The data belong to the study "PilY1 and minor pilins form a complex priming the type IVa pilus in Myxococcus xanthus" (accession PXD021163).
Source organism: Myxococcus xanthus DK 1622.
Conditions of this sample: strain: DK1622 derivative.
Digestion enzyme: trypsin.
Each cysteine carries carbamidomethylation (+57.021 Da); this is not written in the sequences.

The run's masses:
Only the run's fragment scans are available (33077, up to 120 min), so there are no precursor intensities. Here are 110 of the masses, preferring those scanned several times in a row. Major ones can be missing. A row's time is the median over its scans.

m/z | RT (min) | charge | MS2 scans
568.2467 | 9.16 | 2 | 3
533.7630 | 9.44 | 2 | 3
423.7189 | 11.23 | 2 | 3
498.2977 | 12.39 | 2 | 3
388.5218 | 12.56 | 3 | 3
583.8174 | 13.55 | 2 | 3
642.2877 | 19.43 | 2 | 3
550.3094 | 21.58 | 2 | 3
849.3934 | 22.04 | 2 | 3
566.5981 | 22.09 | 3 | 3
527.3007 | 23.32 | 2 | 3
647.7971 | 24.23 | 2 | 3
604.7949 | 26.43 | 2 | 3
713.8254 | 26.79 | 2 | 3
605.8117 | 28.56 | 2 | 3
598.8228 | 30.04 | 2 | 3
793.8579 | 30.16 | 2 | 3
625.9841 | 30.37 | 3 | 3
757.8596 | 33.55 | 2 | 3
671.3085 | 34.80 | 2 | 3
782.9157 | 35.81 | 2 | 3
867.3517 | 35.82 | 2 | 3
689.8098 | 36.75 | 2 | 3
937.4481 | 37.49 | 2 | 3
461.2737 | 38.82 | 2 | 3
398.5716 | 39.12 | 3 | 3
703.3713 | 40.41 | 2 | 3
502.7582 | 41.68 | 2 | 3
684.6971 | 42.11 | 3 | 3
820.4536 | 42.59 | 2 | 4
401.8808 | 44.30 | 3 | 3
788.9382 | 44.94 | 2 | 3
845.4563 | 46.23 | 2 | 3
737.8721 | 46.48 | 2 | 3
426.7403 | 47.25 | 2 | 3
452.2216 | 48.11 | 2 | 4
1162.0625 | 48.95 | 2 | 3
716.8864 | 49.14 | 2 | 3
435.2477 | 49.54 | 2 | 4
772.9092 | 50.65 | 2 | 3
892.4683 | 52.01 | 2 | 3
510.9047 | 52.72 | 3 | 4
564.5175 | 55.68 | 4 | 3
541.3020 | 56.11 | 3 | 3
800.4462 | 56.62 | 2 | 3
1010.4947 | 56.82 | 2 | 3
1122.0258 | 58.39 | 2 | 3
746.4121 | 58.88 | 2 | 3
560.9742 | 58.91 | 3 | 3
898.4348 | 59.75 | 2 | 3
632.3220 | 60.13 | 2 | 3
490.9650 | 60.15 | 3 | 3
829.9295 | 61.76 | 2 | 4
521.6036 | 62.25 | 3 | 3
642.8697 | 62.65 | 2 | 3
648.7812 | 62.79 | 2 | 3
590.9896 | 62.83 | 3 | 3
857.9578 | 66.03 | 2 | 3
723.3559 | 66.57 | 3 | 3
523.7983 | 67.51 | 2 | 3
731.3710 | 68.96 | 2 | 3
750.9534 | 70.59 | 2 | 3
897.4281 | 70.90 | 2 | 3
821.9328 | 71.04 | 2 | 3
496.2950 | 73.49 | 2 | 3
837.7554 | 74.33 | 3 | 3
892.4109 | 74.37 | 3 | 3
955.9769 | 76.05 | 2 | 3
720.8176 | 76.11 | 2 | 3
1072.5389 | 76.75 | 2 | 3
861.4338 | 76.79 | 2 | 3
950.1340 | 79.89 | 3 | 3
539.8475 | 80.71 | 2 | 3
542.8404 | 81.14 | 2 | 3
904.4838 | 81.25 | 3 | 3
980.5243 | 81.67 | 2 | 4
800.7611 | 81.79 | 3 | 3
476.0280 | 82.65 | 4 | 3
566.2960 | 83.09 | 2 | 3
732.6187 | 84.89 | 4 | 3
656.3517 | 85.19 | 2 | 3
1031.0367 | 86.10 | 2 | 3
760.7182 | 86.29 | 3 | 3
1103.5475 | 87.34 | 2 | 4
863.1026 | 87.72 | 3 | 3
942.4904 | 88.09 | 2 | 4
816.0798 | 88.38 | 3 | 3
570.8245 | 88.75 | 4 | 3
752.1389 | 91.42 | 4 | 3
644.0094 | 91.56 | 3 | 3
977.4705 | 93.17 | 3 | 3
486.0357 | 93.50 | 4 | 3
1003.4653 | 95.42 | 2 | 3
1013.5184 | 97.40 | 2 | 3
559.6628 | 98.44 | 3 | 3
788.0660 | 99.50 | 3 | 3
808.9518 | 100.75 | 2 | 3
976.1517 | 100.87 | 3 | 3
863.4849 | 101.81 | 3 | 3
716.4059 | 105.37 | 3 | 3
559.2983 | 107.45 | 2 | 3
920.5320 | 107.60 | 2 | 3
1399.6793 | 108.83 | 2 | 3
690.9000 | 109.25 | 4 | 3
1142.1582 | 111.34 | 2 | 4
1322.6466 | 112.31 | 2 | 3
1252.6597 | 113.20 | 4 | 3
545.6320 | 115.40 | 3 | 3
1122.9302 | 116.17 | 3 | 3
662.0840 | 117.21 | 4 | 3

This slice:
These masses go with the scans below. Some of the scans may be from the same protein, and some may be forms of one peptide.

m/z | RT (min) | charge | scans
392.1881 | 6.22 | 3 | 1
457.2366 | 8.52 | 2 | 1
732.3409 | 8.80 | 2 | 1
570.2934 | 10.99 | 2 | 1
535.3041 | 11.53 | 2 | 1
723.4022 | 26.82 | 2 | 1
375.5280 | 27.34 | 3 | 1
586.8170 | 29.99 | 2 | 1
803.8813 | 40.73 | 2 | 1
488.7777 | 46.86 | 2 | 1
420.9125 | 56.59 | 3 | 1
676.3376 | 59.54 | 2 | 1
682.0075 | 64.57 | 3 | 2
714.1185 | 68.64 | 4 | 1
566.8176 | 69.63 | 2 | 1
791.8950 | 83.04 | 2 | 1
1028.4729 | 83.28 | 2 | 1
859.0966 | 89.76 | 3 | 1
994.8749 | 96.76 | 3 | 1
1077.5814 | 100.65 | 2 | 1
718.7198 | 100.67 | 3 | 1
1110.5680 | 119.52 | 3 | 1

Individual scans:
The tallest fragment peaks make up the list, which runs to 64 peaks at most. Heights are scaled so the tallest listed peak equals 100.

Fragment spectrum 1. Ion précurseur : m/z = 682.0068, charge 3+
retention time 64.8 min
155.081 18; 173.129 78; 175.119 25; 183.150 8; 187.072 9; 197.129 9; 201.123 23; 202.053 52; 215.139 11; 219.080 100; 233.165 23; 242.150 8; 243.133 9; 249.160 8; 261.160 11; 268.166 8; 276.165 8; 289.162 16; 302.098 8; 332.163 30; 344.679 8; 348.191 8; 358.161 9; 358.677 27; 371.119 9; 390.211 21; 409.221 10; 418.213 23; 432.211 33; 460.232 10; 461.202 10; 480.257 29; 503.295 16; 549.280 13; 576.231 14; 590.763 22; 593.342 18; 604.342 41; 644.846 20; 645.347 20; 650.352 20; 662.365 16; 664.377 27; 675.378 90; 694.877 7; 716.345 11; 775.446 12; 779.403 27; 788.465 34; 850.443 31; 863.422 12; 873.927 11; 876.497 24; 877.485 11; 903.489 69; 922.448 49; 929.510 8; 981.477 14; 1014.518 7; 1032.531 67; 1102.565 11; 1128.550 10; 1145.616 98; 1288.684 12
Plausible peptides:
1. SLPPQHQQFMADALAAYR - very high, 99%
Peak annotations:
173.129  a2
175.119  y1
201.123  b2
390.211  y7²⁺
409.221  y3
460.232  PPQH internal
480.257  y4
593.342  y5
664.377  y6
716.345  PPQHQQ internal
779.403  y7
850.443  y8
873.927  y15²⁺
922.448  y16²⁺
981.477  y9
1128.550  y10

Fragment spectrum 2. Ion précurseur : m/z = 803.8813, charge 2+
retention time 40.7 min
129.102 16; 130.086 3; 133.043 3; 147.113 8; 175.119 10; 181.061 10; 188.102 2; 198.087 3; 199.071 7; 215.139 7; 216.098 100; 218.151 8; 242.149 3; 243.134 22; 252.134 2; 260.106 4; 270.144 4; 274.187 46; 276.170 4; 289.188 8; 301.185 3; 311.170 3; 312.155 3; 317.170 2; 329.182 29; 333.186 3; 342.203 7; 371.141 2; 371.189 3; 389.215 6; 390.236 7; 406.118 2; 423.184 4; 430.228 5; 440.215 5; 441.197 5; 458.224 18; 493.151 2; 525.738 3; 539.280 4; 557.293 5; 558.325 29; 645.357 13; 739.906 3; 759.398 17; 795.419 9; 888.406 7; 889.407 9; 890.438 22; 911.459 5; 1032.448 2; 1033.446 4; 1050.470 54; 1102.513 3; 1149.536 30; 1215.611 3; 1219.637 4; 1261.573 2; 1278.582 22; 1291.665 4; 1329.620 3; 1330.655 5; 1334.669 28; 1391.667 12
Plausible peptides:
1. SQLEVCMNSPATAAK - very high, 99%
Peak annotations:
129.102  y1-H2O
130.086  y1-NH3
133.043  Imm-C(cam)
147.113  y1
188.102  a2
198.087  b2-H2O
199.071  b2-NH3
216.098  b2
218.151  y2
242.149  QL internal
252.134  PAT-H2O internal
260.106  VC internal
270.144  PAT internal
289.188  y3
301.185  a3
311.170  b3-H2O
312.155  b3-NH3
329.182  b3
342.203  LEV internal
371.189  QLE internal
390.236  y4
406.118  CMN internal
430.228  a4
440.215  b4-H2O
441.197  b4-NH3
458.224  b4
493.151  CMNS internal
525.738  y10²⁺
539.280  b5-H2O
557.293  b5
558.325  y6
645.357  y7
759.398  y8
890.438  y9
1033.446  y10-NH3
1050.470  y10
1149.536  y11
1278.582  y12
1391.667  y13
Likely also present: ELGGALRPVGPGDDVR, 2+, precursor 804.43. Ions: y1 175.119, b2 243.134, y2 274.187, y3 389.215, y9 911.459, b13 1219.637, b14 1334.669

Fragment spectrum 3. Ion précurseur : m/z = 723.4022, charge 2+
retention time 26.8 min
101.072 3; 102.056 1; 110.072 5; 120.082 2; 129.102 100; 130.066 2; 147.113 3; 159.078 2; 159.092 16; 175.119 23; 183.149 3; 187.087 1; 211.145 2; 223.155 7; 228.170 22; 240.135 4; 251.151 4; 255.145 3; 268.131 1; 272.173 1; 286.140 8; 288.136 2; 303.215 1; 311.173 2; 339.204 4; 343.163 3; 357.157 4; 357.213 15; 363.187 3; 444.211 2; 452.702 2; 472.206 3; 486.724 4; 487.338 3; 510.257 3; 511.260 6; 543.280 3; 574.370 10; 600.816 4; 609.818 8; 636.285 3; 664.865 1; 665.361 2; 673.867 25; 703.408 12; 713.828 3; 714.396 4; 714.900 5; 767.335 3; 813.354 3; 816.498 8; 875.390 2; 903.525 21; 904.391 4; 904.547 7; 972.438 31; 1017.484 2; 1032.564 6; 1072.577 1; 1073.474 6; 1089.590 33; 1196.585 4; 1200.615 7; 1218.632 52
Plausible peptides:
1. VKEGESIESALKR - very high, 99%
Peak annotations:
102.056  Imm-E
159.078  SA internal
175.119  y1
211.145  b2-NH3
228.170  b2
303.215  y2
339.204  b3-H2O
357.213  b3
444.211  KEGE internal
487.338  y4
543.280  b5
574.370  y5
600.816  y11-H2O²⁺
609.818  y11²⁺
664.865  y12-H2O²⁺
665.361  y12-NH3²⁺
673.867  y12²⁺
703.408  y6
714.396  precursor-H2O²⁺
714.900  precursor-H2O²⁺ iso1
816.498  y7
903.525  y8
1032.564  y9
1072.577  y10-NH3
1089.590  y10
1200.615  y11-H2O
1218.632  y11

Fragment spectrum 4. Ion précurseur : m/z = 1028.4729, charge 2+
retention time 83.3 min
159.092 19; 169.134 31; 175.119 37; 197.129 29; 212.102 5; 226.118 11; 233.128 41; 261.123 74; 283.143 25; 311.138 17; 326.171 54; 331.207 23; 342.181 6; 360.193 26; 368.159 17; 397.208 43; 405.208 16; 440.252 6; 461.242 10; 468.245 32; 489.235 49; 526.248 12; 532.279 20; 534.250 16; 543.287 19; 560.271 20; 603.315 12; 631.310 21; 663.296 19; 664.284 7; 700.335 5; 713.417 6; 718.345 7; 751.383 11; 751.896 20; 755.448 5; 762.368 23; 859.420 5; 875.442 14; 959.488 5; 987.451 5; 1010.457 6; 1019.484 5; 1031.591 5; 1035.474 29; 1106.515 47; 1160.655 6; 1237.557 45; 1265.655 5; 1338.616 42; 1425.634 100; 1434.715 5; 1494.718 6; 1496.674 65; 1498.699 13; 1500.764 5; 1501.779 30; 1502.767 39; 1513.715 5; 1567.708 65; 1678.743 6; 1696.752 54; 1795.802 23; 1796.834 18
Plausible peptides:
1. YPVEAASTMACIVEETER - very high, 99%
Peak annotations:
169.134  PV-CO internal
175.119  y1
197.129  PV internal
233.128  a2
261.123  b2
326.171  PVE internal
342.181  b3-H2O
360.193  b3
397.208  PVEA internal
405.208  y3
461.242  a4
468.245  PVEAA internal
489.235  b4
532.279  a5
534.250  y4
560.271  b5
603.315  a6
631.310  b6
663.296  y5
700.335  b7-H2O
718.345  b7
762.368  y6
875.442  y7
1035.474  y8
1106.515  y9
1237.557  y10
1338.616  y11
1425.634  y12
1496.674  y13
1567.708  y14
1678.743  y15-H2O
1696.752  y15
1795.802  y16
Likely also present: FYGWPEDEKFLVPDGVR, 2+, precursor 1027.50. Ions: b2 311.138, y3 331.207, b3 368.159, y5 543.287, y13 1500.764

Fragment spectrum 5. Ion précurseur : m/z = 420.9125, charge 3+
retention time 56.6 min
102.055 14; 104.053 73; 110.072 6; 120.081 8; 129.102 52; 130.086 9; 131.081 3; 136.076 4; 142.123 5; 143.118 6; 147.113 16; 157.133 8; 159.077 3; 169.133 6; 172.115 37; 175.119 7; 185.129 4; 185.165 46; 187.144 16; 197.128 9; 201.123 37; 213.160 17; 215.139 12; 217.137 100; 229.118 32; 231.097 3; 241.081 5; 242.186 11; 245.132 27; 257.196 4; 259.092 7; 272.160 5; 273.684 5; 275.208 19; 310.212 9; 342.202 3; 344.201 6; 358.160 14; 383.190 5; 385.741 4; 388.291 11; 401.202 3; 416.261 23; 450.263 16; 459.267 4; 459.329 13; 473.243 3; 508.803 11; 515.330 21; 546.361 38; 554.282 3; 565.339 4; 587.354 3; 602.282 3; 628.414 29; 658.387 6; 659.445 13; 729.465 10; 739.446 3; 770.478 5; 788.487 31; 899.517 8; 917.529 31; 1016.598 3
Plausible peptides:
1. MLVEELSALKK - very high, 99%
Peak annotations:
102.055  Imm-E
104.053  Imm-M
129.102  y1-H2O
130.086  y1-NH3
131.081  SA-CO internal
147.113  y1
157.133  AL-CO internal
159.077  SA internal
185.129  AL internal
185.165  LV-CO internal
201.123  LS internal
213.160  LV internal
217.137  a2
229.118  VE internal
231.097  EE-CO internal
241.081  EE-H2O internal
242.186  LK internal
245.132  b2
257.196  y2-H2O
259.092  EE internal
272.160  LSA internal
273.684  y5²⁺
275.208  y2
342.202  LVE internal
344.201  b3
358.160  VEE internal
385.741  y7-H2O²⁺
388.291  y3
401.202  ELSA internal
450.263  y8-H2O²⁺
459.267  y8²⁺
459.329  y4
473.243  b4
508.803  y9²⁺
546.361  y5
565.339  y10²⁺
602.282  b5
659.445  y6
770.478  y7-H2O
788.487  y7
899.517  y8-H2O
917.529  y8
1016.598  y9
Likely also present: LTLVGALR, 2+, precursor 421.78. Ions: y1 175.119, b2 215.139, y4 416.261, y5 515.330, y6 628.414, y7 729.465

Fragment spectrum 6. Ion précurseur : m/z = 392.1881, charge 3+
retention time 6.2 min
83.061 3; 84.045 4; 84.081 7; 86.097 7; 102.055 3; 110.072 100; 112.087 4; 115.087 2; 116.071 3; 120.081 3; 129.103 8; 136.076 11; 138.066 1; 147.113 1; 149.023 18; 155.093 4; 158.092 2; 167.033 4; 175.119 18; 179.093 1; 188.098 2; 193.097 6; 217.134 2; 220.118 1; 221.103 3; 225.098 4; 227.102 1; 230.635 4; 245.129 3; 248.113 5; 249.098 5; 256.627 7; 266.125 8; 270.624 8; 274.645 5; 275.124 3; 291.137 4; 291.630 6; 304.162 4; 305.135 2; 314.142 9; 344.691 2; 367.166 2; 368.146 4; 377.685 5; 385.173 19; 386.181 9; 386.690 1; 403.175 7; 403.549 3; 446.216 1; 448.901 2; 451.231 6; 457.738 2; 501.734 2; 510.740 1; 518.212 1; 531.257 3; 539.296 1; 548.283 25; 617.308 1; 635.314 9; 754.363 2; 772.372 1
Plausible peptides:
1. HQHHSPFER - very high, 99%
Peak annotations:
84.045  Imm-E-H2O
102.055  Imm-E
110.072  Imm-H
112.087  Imm-R-NH3
120.081  Imm-F
158.092  y1-NH3
175.119  y1
217.134  PF-CO internal
225.098  HS internal
245.129  PF internal
248.113  b2-H2O
249.098  b2-NH3
266.125  b2
270.624  b4²⁺
274.645  y4²⁺
275.124  HH internal
304.162  y2
305.135  b5-H2O²⁺
314.142  b5²⁺
377.685  y6-H2O²⁺
385.173  b3-H2O
386.181  precursor-H2O³⁺
386.690  y6²⁺
446.216  y7-H2O²⁺
451.231  y3
510.740  y8-NH3²⁺
531.257  y4-NH3
548.283  y4
617.308  y5-H2O
635.314  y5
754.363  y6-H2O
772.372  y6

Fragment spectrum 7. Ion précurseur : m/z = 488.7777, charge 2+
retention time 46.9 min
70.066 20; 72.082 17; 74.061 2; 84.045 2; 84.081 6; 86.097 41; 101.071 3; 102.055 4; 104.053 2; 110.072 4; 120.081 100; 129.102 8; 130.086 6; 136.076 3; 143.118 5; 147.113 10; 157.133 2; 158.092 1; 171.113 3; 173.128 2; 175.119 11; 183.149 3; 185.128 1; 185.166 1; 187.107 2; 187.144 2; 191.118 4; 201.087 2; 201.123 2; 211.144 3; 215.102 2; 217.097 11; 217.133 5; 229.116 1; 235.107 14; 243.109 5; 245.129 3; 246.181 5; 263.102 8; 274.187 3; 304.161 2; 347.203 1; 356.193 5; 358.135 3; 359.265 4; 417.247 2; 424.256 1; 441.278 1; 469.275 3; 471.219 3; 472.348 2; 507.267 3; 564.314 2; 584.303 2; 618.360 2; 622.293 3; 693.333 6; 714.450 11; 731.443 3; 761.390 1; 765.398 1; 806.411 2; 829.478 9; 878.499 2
Plausible peptides:
1. FDGGQLLVK - very high, 99%
Peak annotations:
72.082  Imm-V
84.045  Imm-Q-NH3
84.081  Imm-K-NH3
86.097  Imm-L/I
101.071  Imm-Q
120.081  Imm-F
129.102  y1-H2O
130.086  y1-NH3
147.113  y1
235.107  a2
243.109  GGQ internal
246.181  y2
263.102  b2
356.193  GGQL internal
358.135  DGGQ internal
359.265  y3
472.348  y4
714.450  y7
829.478  y8

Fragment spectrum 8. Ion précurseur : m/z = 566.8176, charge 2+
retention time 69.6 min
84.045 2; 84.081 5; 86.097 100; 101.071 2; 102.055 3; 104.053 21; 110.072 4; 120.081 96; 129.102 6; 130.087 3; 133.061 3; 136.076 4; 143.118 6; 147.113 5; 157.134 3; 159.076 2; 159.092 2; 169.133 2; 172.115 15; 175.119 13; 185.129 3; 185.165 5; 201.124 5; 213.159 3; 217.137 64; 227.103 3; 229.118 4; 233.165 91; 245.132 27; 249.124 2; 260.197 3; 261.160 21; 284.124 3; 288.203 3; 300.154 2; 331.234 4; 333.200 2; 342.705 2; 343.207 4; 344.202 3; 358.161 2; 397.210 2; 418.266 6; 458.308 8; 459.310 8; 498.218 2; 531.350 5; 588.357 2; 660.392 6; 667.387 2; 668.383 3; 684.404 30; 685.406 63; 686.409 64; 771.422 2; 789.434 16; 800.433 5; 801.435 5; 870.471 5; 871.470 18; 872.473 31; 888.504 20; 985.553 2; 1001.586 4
Relative to scan 5, this peptide measures about 128.10 Da lighter. Recurring here: scan 5's b2, b3 and y1. Moved by the same mass: that scan's y3 to 260.197 (y2 here), y4 to 331.234 (y3 here), y5 to 418.266 (y4 here), y6 to 531.350 (y5 here), y7 to 660.392 (y6 here).
Plausible peptides:
1. MLVEELSALK - very high, 99%
Peak annotations:
84.045  Imm-E-H2O
84.081  Imm-K-NH3
86.097  Imm-L/I
102.055  Imm-E
104.053  Imm-M
129.102  y1-H2O
130.087  y1-NH3
147.113  y1
217.137  a2
245.132  b2
260.197  y2
331.234  y3
344.202  b3
358.161  VEE internal
418.266  y4
531.350  y5
660.392  y6
771.422  y7-H2O
789.434  y7
871.470  y8-NH3
888.504  y8
1001.586  y9

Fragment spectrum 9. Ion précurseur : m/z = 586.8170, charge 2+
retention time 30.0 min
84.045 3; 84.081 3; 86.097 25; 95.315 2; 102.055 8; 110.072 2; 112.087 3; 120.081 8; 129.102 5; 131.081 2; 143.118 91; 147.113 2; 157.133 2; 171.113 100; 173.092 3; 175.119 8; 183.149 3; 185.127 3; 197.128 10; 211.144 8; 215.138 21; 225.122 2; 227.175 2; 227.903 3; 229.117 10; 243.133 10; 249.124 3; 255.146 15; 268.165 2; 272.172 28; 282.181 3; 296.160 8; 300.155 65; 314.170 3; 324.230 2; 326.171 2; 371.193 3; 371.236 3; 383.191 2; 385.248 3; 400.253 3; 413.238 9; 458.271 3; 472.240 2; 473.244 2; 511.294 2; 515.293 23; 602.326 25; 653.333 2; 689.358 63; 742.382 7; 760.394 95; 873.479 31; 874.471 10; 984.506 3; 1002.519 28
Plausible peptides:
1. AVEIASSGSVPR - very high, 99%
Peak annotations:
84.045  Imm-E-H2O
86.097  Imm-L/I
102.055  Imm-E
112.087  Imm-R-NH3
143.118  a2
157.133  IA-CO internal
171.113  b2
175.119  y1
185.127  IA internal
197.128  VP internal
215.138  EI-CO internal
225.122  EI-H2O internal
229.117  VE internal
243.133  EI internal
255.146  y2-NH3
272.172  y2
296.160  EIA-H2O internal
300.155  b3
314.170  EIA internal
371.236  y3
413.238  b4
458.271  y4
515.293  y5
602.326  y6
689.358  y7
742.382  y8-H2O
760.394  y8
873.479  y9
984.506  y10-H2O
1002.519  y10

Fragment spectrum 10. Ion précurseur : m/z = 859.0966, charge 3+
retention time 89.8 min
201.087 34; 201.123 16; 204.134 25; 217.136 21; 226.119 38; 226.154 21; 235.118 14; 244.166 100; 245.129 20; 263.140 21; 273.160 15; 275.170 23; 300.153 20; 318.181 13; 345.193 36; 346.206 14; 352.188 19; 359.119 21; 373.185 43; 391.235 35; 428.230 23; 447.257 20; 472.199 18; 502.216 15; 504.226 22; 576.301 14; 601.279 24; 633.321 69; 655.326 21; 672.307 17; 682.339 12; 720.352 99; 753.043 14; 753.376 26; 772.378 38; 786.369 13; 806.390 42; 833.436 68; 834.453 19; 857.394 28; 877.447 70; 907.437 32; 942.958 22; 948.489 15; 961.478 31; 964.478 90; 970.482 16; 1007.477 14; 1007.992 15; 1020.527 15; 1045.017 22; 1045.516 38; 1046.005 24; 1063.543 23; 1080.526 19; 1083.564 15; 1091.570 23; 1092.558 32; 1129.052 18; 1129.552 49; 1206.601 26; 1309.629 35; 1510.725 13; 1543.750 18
Plausible peptides:
1. AEVSDVANAILDGADAVMLSGETAAGK - high, 90%
Peak annotations:
201.087  b2
201.123  LS internal
204.134  y2
275.170  y3
300.153  b3
346.206  y4
359.119  DGAD internal
447.257  y5
502.216  b5
576.301  y6
601.279  b6
633.321  y7
672.307  b7
720.352  y8
786.369  b8
833.436  y9
857.394  b9
964.478  y10
970.482  b10
1045.516  y11-H2O
1063.543  y11
1083.564  b11
1129.552  y24-H2O²⁺
1309.629  b14-NH3

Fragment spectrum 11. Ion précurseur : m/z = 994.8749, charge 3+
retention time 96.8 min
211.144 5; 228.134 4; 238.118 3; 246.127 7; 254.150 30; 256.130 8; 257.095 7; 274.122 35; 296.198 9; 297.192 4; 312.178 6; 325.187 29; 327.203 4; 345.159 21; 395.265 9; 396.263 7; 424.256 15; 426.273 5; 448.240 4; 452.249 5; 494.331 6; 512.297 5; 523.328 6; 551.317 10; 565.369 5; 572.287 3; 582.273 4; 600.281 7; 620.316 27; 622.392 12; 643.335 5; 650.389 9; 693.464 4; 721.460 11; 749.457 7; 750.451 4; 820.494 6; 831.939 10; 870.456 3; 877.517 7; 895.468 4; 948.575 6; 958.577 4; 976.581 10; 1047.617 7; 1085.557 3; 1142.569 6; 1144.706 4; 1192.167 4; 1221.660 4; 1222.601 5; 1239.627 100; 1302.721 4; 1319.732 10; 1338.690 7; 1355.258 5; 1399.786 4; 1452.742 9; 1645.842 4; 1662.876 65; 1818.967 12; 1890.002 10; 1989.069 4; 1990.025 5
Plausible peptides:
1. LCAPGTPVVVVAGVPLNVPGNTNLMSIHR - very high, 99%
Peak annotations:
211.144  PL internal
228.134  LN internal
238.118  PGT-H2O internal
246.127  a2
254.150  GVP internal
256.130  PGT internal
274.122  b2
296.198  PVV internal
312.178  y2
325.187  PLN internal
327.203  LNV internal
345.159  b3
395.265  PVVV internal
424.256  VPLN internal
452.249  PGTPV internal
494.331  PVVVV internal
512.297  y4
551.317  PGTPVV internal
565.369  PVVVVA internal
572.287  a6
582.273  b6-H2O
600.281  b6
620.316  y11²⁺
643.335  y5
831.939  y15²⁺
870.456  y7
895.468  b9
1085.557  y9
1142.569  y10
1192.167  y23²⁺
1221.660  b13
1222.601  y11-NH3
1239.627  y11
1302.721  b14-H2O
1319.732  y26²⁺
1338.690  y12
1355.258  y27²⁺
1399.786  b15-H2O
1452.742  y13
1645.842  y15-NH3
1662.876  y15
1818.967  y17
1890.002  y18
1989.069  y19

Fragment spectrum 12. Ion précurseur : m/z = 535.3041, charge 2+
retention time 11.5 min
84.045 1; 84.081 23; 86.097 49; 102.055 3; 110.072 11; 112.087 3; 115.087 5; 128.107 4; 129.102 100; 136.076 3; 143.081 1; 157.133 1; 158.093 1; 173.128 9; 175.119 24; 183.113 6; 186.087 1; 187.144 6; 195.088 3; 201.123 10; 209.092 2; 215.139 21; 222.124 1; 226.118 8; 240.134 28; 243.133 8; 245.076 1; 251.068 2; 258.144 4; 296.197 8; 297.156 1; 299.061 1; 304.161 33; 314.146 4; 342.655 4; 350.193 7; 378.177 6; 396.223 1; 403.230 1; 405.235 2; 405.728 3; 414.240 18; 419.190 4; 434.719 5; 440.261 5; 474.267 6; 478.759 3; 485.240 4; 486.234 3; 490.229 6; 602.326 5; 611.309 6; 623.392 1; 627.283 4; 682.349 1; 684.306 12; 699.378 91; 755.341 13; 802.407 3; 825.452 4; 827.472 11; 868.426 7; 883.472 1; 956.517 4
Plausible peptides:
1. IEKPQAVER - very high, 99%
Peak annotations:
84.045  Imm-E-H2O
84.081  Imm-K-NH3
86.097  Imm-L/I
102.055  Imm-E
112.087  Imm-R-NH3
158.093  y1-NH3
175.119  y1
215.139  a2
226.118  PQ internal
240.134  EK-H2O internal
243.133  b2
258.144  EK internal
297.156  PQA internal
304.161  y2
350.193  y6²⁺
396.223  PQAV internal
403.230  y3
405.235  y7-H2O²⁺
405.728  y7-NH3²⁺
414.240  y7²⁺
474.267  y4
478.759  y8²⁺
602.326  y5
682.349  y6-NH3
699.378  y6
827.472  y7
956.517  y8
Likely also present: VTLAGHADER, 2+, precursor 534.78. Ions: b2 201.123, y3 419.190, y4 490.229, y5 627.283, y6 684.306, y7 755.341, y8 868.426

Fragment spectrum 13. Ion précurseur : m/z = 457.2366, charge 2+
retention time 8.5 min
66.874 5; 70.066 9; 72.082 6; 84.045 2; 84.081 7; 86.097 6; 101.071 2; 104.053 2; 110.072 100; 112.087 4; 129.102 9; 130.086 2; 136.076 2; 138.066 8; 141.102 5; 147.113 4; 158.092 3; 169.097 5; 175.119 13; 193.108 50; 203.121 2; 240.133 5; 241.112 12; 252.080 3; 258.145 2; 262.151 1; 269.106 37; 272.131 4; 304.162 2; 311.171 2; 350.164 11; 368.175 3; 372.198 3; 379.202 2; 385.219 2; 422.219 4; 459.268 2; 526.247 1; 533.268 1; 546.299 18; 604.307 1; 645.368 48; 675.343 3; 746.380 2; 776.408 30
Plausible peptides:
1. HMVSAVNR - very high, 99%
Peak annotations:
72.082  Imm-V
104.053  Imm-M
110.072  Imm-H
112.087  Imm-R-NH3
158.092  y1-NH3
175.119  y1
240.133  VSA-H2O internal
241.112  a2
258.145  VSA internal
269.106  b2
350.164  b3-H2O
368.175  b3
459.268  y4
526.247  b5
546.299  y5
645.368  y6
776.408  y7

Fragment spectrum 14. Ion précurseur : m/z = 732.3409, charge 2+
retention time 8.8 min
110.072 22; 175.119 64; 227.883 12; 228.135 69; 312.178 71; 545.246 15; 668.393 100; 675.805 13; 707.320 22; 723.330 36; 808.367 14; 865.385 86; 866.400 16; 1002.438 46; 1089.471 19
Plausible peptides:
1. LNFSHGTHEEHR - very high, 99%
Peak annotations:
110.072  Imm-H
175.119  y1
228.135  b2
312.178  y2
545.246  y9²⁺
675.805  y11²⁺
707.320  y5
723.330  precursor-H2O²⁺
808.367  y6
865.385  y7
1002.438  y8
1089.471  y9

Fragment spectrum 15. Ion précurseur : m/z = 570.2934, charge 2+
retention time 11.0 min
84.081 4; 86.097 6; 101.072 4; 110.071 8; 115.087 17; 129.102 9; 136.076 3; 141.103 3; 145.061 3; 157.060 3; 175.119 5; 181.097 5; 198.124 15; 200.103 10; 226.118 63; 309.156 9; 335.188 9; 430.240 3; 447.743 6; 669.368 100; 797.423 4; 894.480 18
Plausible peptides:
1. SGTPQPAASPAR - very high, 99%
Peak annotations:
101.072  Imm-Q
145.061  b2
175.119  y1
198.124  PQ-CO internal
226.118  PQ internal
335.188  y7²⁺
430.240  y4
447.743  y9²⁺
669.368  y7
797.423  y8
894.480  y9

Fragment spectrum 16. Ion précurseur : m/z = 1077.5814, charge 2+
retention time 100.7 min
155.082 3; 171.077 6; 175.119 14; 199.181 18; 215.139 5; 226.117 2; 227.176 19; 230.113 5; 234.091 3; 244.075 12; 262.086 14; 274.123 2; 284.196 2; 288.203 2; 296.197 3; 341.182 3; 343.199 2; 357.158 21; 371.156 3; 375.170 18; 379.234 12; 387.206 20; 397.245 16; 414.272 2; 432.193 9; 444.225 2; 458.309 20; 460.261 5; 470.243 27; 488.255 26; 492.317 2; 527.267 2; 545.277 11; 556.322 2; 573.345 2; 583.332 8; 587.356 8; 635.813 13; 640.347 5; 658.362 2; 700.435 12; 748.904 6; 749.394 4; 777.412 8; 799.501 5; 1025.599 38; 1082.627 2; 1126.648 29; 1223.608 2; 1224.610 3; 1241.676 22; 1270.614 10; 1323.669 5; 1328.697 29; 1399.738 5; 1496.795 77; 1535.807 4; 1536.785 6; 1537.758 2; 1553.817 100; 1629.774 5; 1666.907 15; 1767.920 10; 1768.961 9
Plausible peptides:
1. IICTLGPASDTPEVIEGLIR - very high, 99%
Peak annotations:
155.082  GP internal
175.119  y1
199.181  a2
215.139  TL internal
226.117  GPA internal
227.176  b2
234.091  CT-CO internal
244.075  CT-H2O internal
262.086  CT internal
274.123  IC internal
284.196  GLI internal
288.203  y2
357.158  ICT-H2O internal
371.156  PASD internal
375.170  ICT internal
387.206  b3
432.193  CTLG internal
458.309  y4
460.261  a4
470.243  b4-H2O
488.255  b4
583.332  b5-H2O
587.356  y5
640.347  b6-H2O
658.362  b6
700.435  y6
748.904  y14²⁺
777.412  y15²⁺
799.501  y7
1025.599  y9
1126.648  y10
1241.676  y11
1328.697  y12
1399.738  y13
1496.795  y14
1535.807  y15-H2O
1536.785  y15-NH3
1553.817  y15
1666.907  y16

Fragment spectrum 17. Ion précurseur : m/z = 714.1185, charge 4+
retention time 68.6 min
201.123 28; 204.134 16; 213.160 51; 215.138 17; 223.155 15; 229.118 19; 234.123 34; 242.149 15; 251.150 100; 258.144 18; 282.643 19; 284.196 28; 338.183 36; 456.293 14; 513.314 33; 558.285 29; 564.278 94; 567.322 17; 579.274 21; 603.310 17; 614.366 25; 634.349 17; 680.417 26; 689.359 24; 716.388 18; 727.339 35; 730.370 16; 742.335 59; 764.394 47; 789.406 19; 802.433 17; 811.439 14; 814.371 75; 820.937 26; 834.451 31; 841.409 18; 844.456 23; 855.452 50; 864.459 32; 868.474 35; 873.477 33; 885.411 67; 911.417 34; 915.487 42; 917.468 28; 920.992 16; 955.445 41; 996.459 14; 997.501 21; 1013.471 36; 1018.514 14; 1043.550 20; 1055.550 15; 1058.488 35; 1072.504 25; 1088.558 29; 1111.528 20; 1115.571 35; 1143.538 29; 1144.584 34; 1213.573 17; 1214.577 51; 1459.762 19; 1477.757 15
Plausible peptides:
1. LHPQGEEVIRPGDVLSLQASYPEYR - high, 90%
Peak annotations:
223.155  a2
251.150  b2
258.144  b5-H2O²⁺
282.643  y4²⁺
338.183  y2
564.278  y4
727.339  y5
764.394  b14²⁺
814.371  y6
820.937  b15²⁺
855.452  b16-H2O²⁺
864.459  b16²⁺
885.411  y7
917.468  y16-NH3²⁺
920.992  b17²⁺
1013.471  y8
1055.550  b20-NH3²⁺
1213.573  y10

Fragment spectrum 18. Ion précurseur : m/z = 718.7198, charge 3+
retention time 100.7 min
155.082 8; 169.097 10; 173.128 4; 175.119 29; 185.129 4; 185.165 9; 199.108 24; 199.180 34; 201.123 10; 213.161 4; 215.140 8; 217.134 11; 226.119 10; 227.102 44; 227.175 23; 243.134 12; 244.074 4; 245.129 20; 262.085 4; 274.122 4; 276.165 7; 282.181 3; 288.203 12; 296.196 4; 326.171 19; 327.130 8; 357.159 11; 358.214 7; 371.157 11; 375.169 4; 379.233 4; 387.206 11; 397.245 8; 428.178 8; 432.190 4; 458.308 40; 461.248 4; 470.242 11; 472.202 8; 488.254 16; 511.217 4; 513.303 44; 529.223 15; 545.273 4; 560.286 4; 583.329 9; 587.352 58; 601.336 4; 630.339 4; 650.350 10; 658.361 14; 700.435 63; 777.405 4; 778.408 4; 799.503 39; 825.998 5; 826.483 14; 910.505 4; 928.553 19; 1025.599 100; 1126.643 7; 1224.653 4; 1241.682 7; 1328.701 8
The same neutral mass as scan 16, at another charge and at about the same time. Shared peaks include that scan's y5, y6, y7, y9, y10, y11, y12 and y15²⁺.
Plausible peptides:
1. IICTLGPASDTPEVIEGLIR - very high, 99%
Peak annotations:
155.082  GP internal
169.097  PA internal
175.119  y1
185.165  VI-CO internal
199.108  TP internal
199.180  a2
213.161  VI internal
215.140  TL internal
226.119  GPA internal
227.102  PE internal
227.175  b2
243.134  IE internal
244.074  CT-H2O internal
262.085  CT internal
274.122  IC internal
288.203  y2
326.171  PEV internal
357.159  ICT-H2O internal
371.157  PASD internal
375.169  ICT internal
387.206  b3
432.190  CTLG internal
458.308  y4
470.242  b4-H2O
472.202  PASDT internal
488.254  b4
513.303  y9²⁺
583.329  b5-H2O
587.352  y5
601.336  b5
658.361  b6
700.435  y6
777.405  y15²⁺
799.503  y7
928.553  y8
1025.599  y9
1126.643  y10
1224.653  y11-NH3
1241.682  y11
1328.701  y12

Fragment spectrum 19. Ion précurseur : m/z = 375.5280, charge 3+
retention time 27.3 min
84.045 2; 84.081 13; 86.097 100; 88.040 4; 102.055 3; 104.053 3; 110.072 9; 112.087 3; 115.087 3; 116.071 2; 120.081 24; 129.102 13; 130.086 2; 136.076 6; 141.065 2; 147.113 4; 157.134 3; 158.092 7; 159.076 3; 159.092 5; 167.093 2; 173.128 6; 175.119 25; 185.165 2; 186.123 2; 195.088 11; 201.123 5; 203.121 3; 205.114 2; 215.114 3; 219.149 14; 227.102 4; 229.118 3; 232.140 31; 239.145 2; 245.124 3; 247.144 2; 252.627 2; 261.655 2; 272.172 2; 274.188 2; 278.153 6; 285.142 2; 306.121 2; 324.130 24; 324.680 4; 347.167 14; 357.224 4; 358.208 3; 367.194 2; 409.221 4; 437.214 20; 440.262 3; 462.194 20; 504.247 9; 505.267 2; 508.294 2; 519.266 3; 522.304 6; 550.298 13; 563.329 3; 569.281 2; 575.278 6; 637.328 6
Plausible peptides:
1. GHEILLDDGR - very high, 99%
Peak annotations:
84.045  Imm-E-H2O
86.097  Imm-L/I
88.040  Imm-D
102.055  Imm-E
110.072  Imm-H
112.087  Imm-R-NH3
158.092  y1-NH3
167.093  a2
175.119  y1
195.088  b2
201.123  LD-CO internal
215.114  y2-NH3
229.118  LD internal
232.140  y2
306.121  b3-H2O
324.130  b3
347.167  y3
409.221  a4
437.214  b4
462.194  y4
522.304  a5
550.298  b5
575.278  y5

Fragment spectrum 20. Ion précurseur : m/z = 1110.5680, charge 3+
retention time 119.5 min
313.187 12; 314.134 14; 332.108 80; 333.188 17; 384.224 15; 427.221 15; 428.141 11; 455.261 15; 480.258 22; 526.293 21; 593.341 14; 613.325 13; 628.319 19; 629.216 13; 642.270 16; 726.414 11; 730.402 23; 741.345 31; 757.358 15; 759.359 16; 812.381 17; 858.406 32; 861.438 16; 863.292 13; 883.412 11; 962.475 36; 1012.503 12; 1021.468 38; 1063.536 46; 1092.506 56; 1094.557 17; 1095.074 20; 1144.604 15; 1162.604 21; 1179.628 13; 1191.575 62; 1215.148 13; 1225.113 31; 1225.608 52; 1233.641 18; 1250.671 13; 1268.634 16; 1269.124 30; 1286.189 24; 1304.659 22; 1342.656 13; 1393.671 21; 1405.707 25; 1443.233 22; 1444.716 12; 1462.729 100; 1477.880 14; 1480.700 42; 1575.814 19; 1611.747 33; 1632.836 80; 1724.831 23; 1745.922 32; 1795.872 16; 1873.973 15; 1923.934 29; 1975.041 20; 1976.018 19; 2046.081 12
Plausible peptides:
1. SEDLGTGVAAAAVAAATQLGIGTIVAYTESGHTAR - very high, 99%
Peak annotations:
313.187  VAAA internal
332.108  b3
628.319  y6
642.270  b7-H2O
741.345  b8-H2O
757.358  y7
759.359  b8
812.381  b9-H2O
858.406  y8
883.412  b10-H2O
1021.468  y9
1092.506  y10
1094.557  y22²⁺
1179.628  y24²⁺
1191.575  y11
1215.148  y25²⁺
1250.671  y26²⁺
1286.189  y27²⁺
1304.659  y12
1405.707  y13
1444.716  y14-H2O
1462.729  y14
1575.814  y15
1632.836  y16
1745.922  y17
1873.973  y18
1975.041  y19
2046.081  y20

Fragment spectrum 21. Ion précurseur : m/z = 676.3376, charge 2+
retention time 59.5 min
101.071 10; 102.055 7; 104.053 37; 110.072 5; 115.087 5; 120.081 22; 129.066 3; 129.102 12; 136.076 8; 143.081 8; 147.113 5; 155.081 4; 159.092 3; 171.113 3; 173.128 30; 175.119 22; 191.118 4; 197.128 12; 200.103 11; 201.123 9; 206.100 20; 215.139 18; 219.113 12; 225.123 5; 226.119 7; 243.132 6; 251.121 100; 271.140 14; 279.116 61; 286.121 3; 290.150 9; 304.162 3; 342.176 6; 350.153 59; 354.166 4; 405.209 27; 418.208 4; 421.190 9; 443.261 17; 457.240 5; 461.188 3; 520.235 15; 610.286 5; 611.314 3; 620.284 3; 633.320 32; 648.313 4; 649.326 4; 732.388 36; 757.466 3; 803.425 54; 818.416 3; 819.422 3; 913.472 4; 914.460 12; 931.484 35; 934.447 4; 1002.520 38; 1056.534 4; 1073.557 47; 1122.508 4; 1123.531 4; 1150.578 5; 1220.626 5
Plausible peptides:
1. MFAAQAVLDTER - very high, 99%
Peak annotations:
101.071  Imm-Q
102.055  Imm-E
104.053  Imm-M
115.087  AA-CO internal
120.081  Imm-F
143.081  AA internal
171.113  AV internal
175.119  y1
191.118  FA-CO internal
200.103  AQ internal
219.113  FA internal
251.121  a2
271.140  AAQ internal
279.116  b2
290.150  FAA internal
304.162  y2
342.176  AAQA internal
350.153  b3
405.209  y3
418.208  FAAQ internal
421.190  b4
457.240  y8-H2O²⁺
520.235  y4
620.284  b6
633.320  y5
732.388  y6
803.425  y7
913.472  y8-H2O
914.460  y8-NH3
931.484  y8
1002.520  y9
1056.534  y10-NH3
1073.557  y10
1220.626  y11

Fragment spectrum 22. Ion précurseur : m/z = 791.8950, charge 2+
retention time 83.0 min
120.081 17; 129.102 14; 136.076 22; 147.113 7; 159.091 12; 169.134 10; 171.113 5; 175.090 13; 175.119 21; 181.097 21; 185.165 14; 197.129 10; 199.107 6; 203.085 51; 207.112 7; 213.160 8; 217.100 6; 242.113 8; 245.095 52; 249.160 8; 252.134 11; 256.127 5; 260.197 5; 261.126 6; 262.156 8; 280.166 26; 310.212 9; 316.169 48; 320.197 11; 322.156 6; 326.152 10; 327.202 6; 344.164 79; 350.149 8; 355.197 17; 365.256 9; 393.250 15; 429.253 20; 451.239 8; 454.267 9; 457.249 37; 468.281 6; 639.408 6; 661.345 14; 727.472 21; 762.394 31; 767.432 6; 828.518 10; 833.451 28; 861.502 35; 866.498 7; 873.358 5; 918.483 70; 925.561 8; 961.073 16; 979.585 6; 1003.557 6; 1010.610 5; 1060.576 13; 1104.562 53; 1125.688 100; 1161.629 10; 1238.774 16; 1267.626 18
Plausible peptides:
1. MALYWGVTGMQVAR - very high, 99%
Peak annotations:
136.076  Imm-Y
159.091  Imm-W
175.090  a2
175.119  y1
203.085  b2
316.169  b3
661.345  y6
762.394  y7
918.483  y9
1104.562  y10
1267.626  y11
Likely also present: M(ox)PVIPTVTPTGLVLK, 2+, precursor 791.47. Ions: y1 147.113, b2 245.095, y2 260.197, b3 344.164, b4 457.249, y7 727.472, y8 828.518, y11 1125.688, y12 1238.774

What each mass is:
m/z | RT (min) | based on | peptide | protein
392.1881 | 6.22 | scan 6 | HQHHSPFER | pyk
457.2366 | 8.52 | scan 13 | HMVSAVNR | pyk
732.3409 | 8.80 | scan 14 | LNFSHGTHEEHR | pyk
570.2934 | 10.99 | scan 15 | SGTPQPAASPAR | Vitamin K epoxide reductase family/thioredoxin domain protein (Q1CYQ9)
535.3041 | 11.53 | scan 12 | IEKPQAVER | pyk
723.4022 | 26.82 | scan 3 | VKEGESIESALKR | rpsU
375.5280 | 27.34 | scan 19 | GHEILLDDGR | pyk
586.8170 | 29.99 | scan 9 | AVEIASSGSVPR | Vitamin K epoxide reductase family/thioredoxin domain protein (Q1CYQ9)
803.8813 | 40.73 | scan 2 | SQLEVCMNSPATAAK | Vitamin K epoxide reductase family/thioredoxin domain protein (Q1CYQ9)
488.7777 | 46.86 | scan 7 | FDGGQLLVK | pyk
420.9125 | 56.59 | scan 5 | MLVEELSALKK | Vitamin K epoxide reductase family/thioredoxin domain protein (Q1CYQ9)
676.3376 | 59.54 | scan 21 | MFAAQAVLDTER | Vitamin K epoxide reductase family/thioredoxin domain protein (Q1CYQ9)
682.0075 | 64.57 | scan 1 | SLPPQHQQFMADALAAYR | Vitamin K epoxide reductase family/thioredoxin domain protein (Q1CYQ9)
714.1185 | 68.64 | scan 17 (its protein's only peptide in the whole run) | LHPQGEEVIRPGDVLSLQASYPEYR | TrkA family protein (Q1CZY3) (rests on one peptide)
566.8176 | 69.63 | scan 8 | MLVEELSALK | Vitamin K epoxide reductase family/thioredoxin domain protein (Q1CYQ9)
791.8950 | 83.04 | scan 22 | MALYWGVTGMQVAR | pyk
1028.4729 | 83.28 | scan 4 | YPVEAASTMACIVEETER | pyk
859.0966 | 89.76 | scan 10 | AEVSDVANAILDGADAVMLSGETAAGK | pyk
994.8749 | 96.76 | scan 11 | LCAPGTPVVVVAGVPLNVPGNTNLMSIHR | pyk
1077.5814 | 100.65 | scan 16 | IICTLGPASDTPEVIEGLIR | pyk
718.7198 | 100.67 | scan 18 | IICTLGPASDTPEVIEGLIR | pyk
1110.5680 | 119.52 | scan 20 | SEDLGTGVAAAAVAAATQLGIGTIVAYTESGHTAR | pyk

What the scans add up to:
- Scans 1, 2, 5, 8, 9, 15 and 21: 7 peptides of Vitamin K epoxide reductase family/thioredoxin domain protein (MXAN_6339, Q1CYQ9). These scans cover residues 227-256, 281-291 and 349-387 of its 461 residues.
- Scans 4, 6, 7, 10, 11, 12, 13, 14, 16, 18, 19, 20 and 22: 12 peptides of Pyruvate kinase (pyk, Q1D6L5). These scans cover residues 6-25, 33-44, 77-85, 118-127, 216-224, 257-264, 288-332, 337-380, 404-417 and 437-465 of its 466 residues.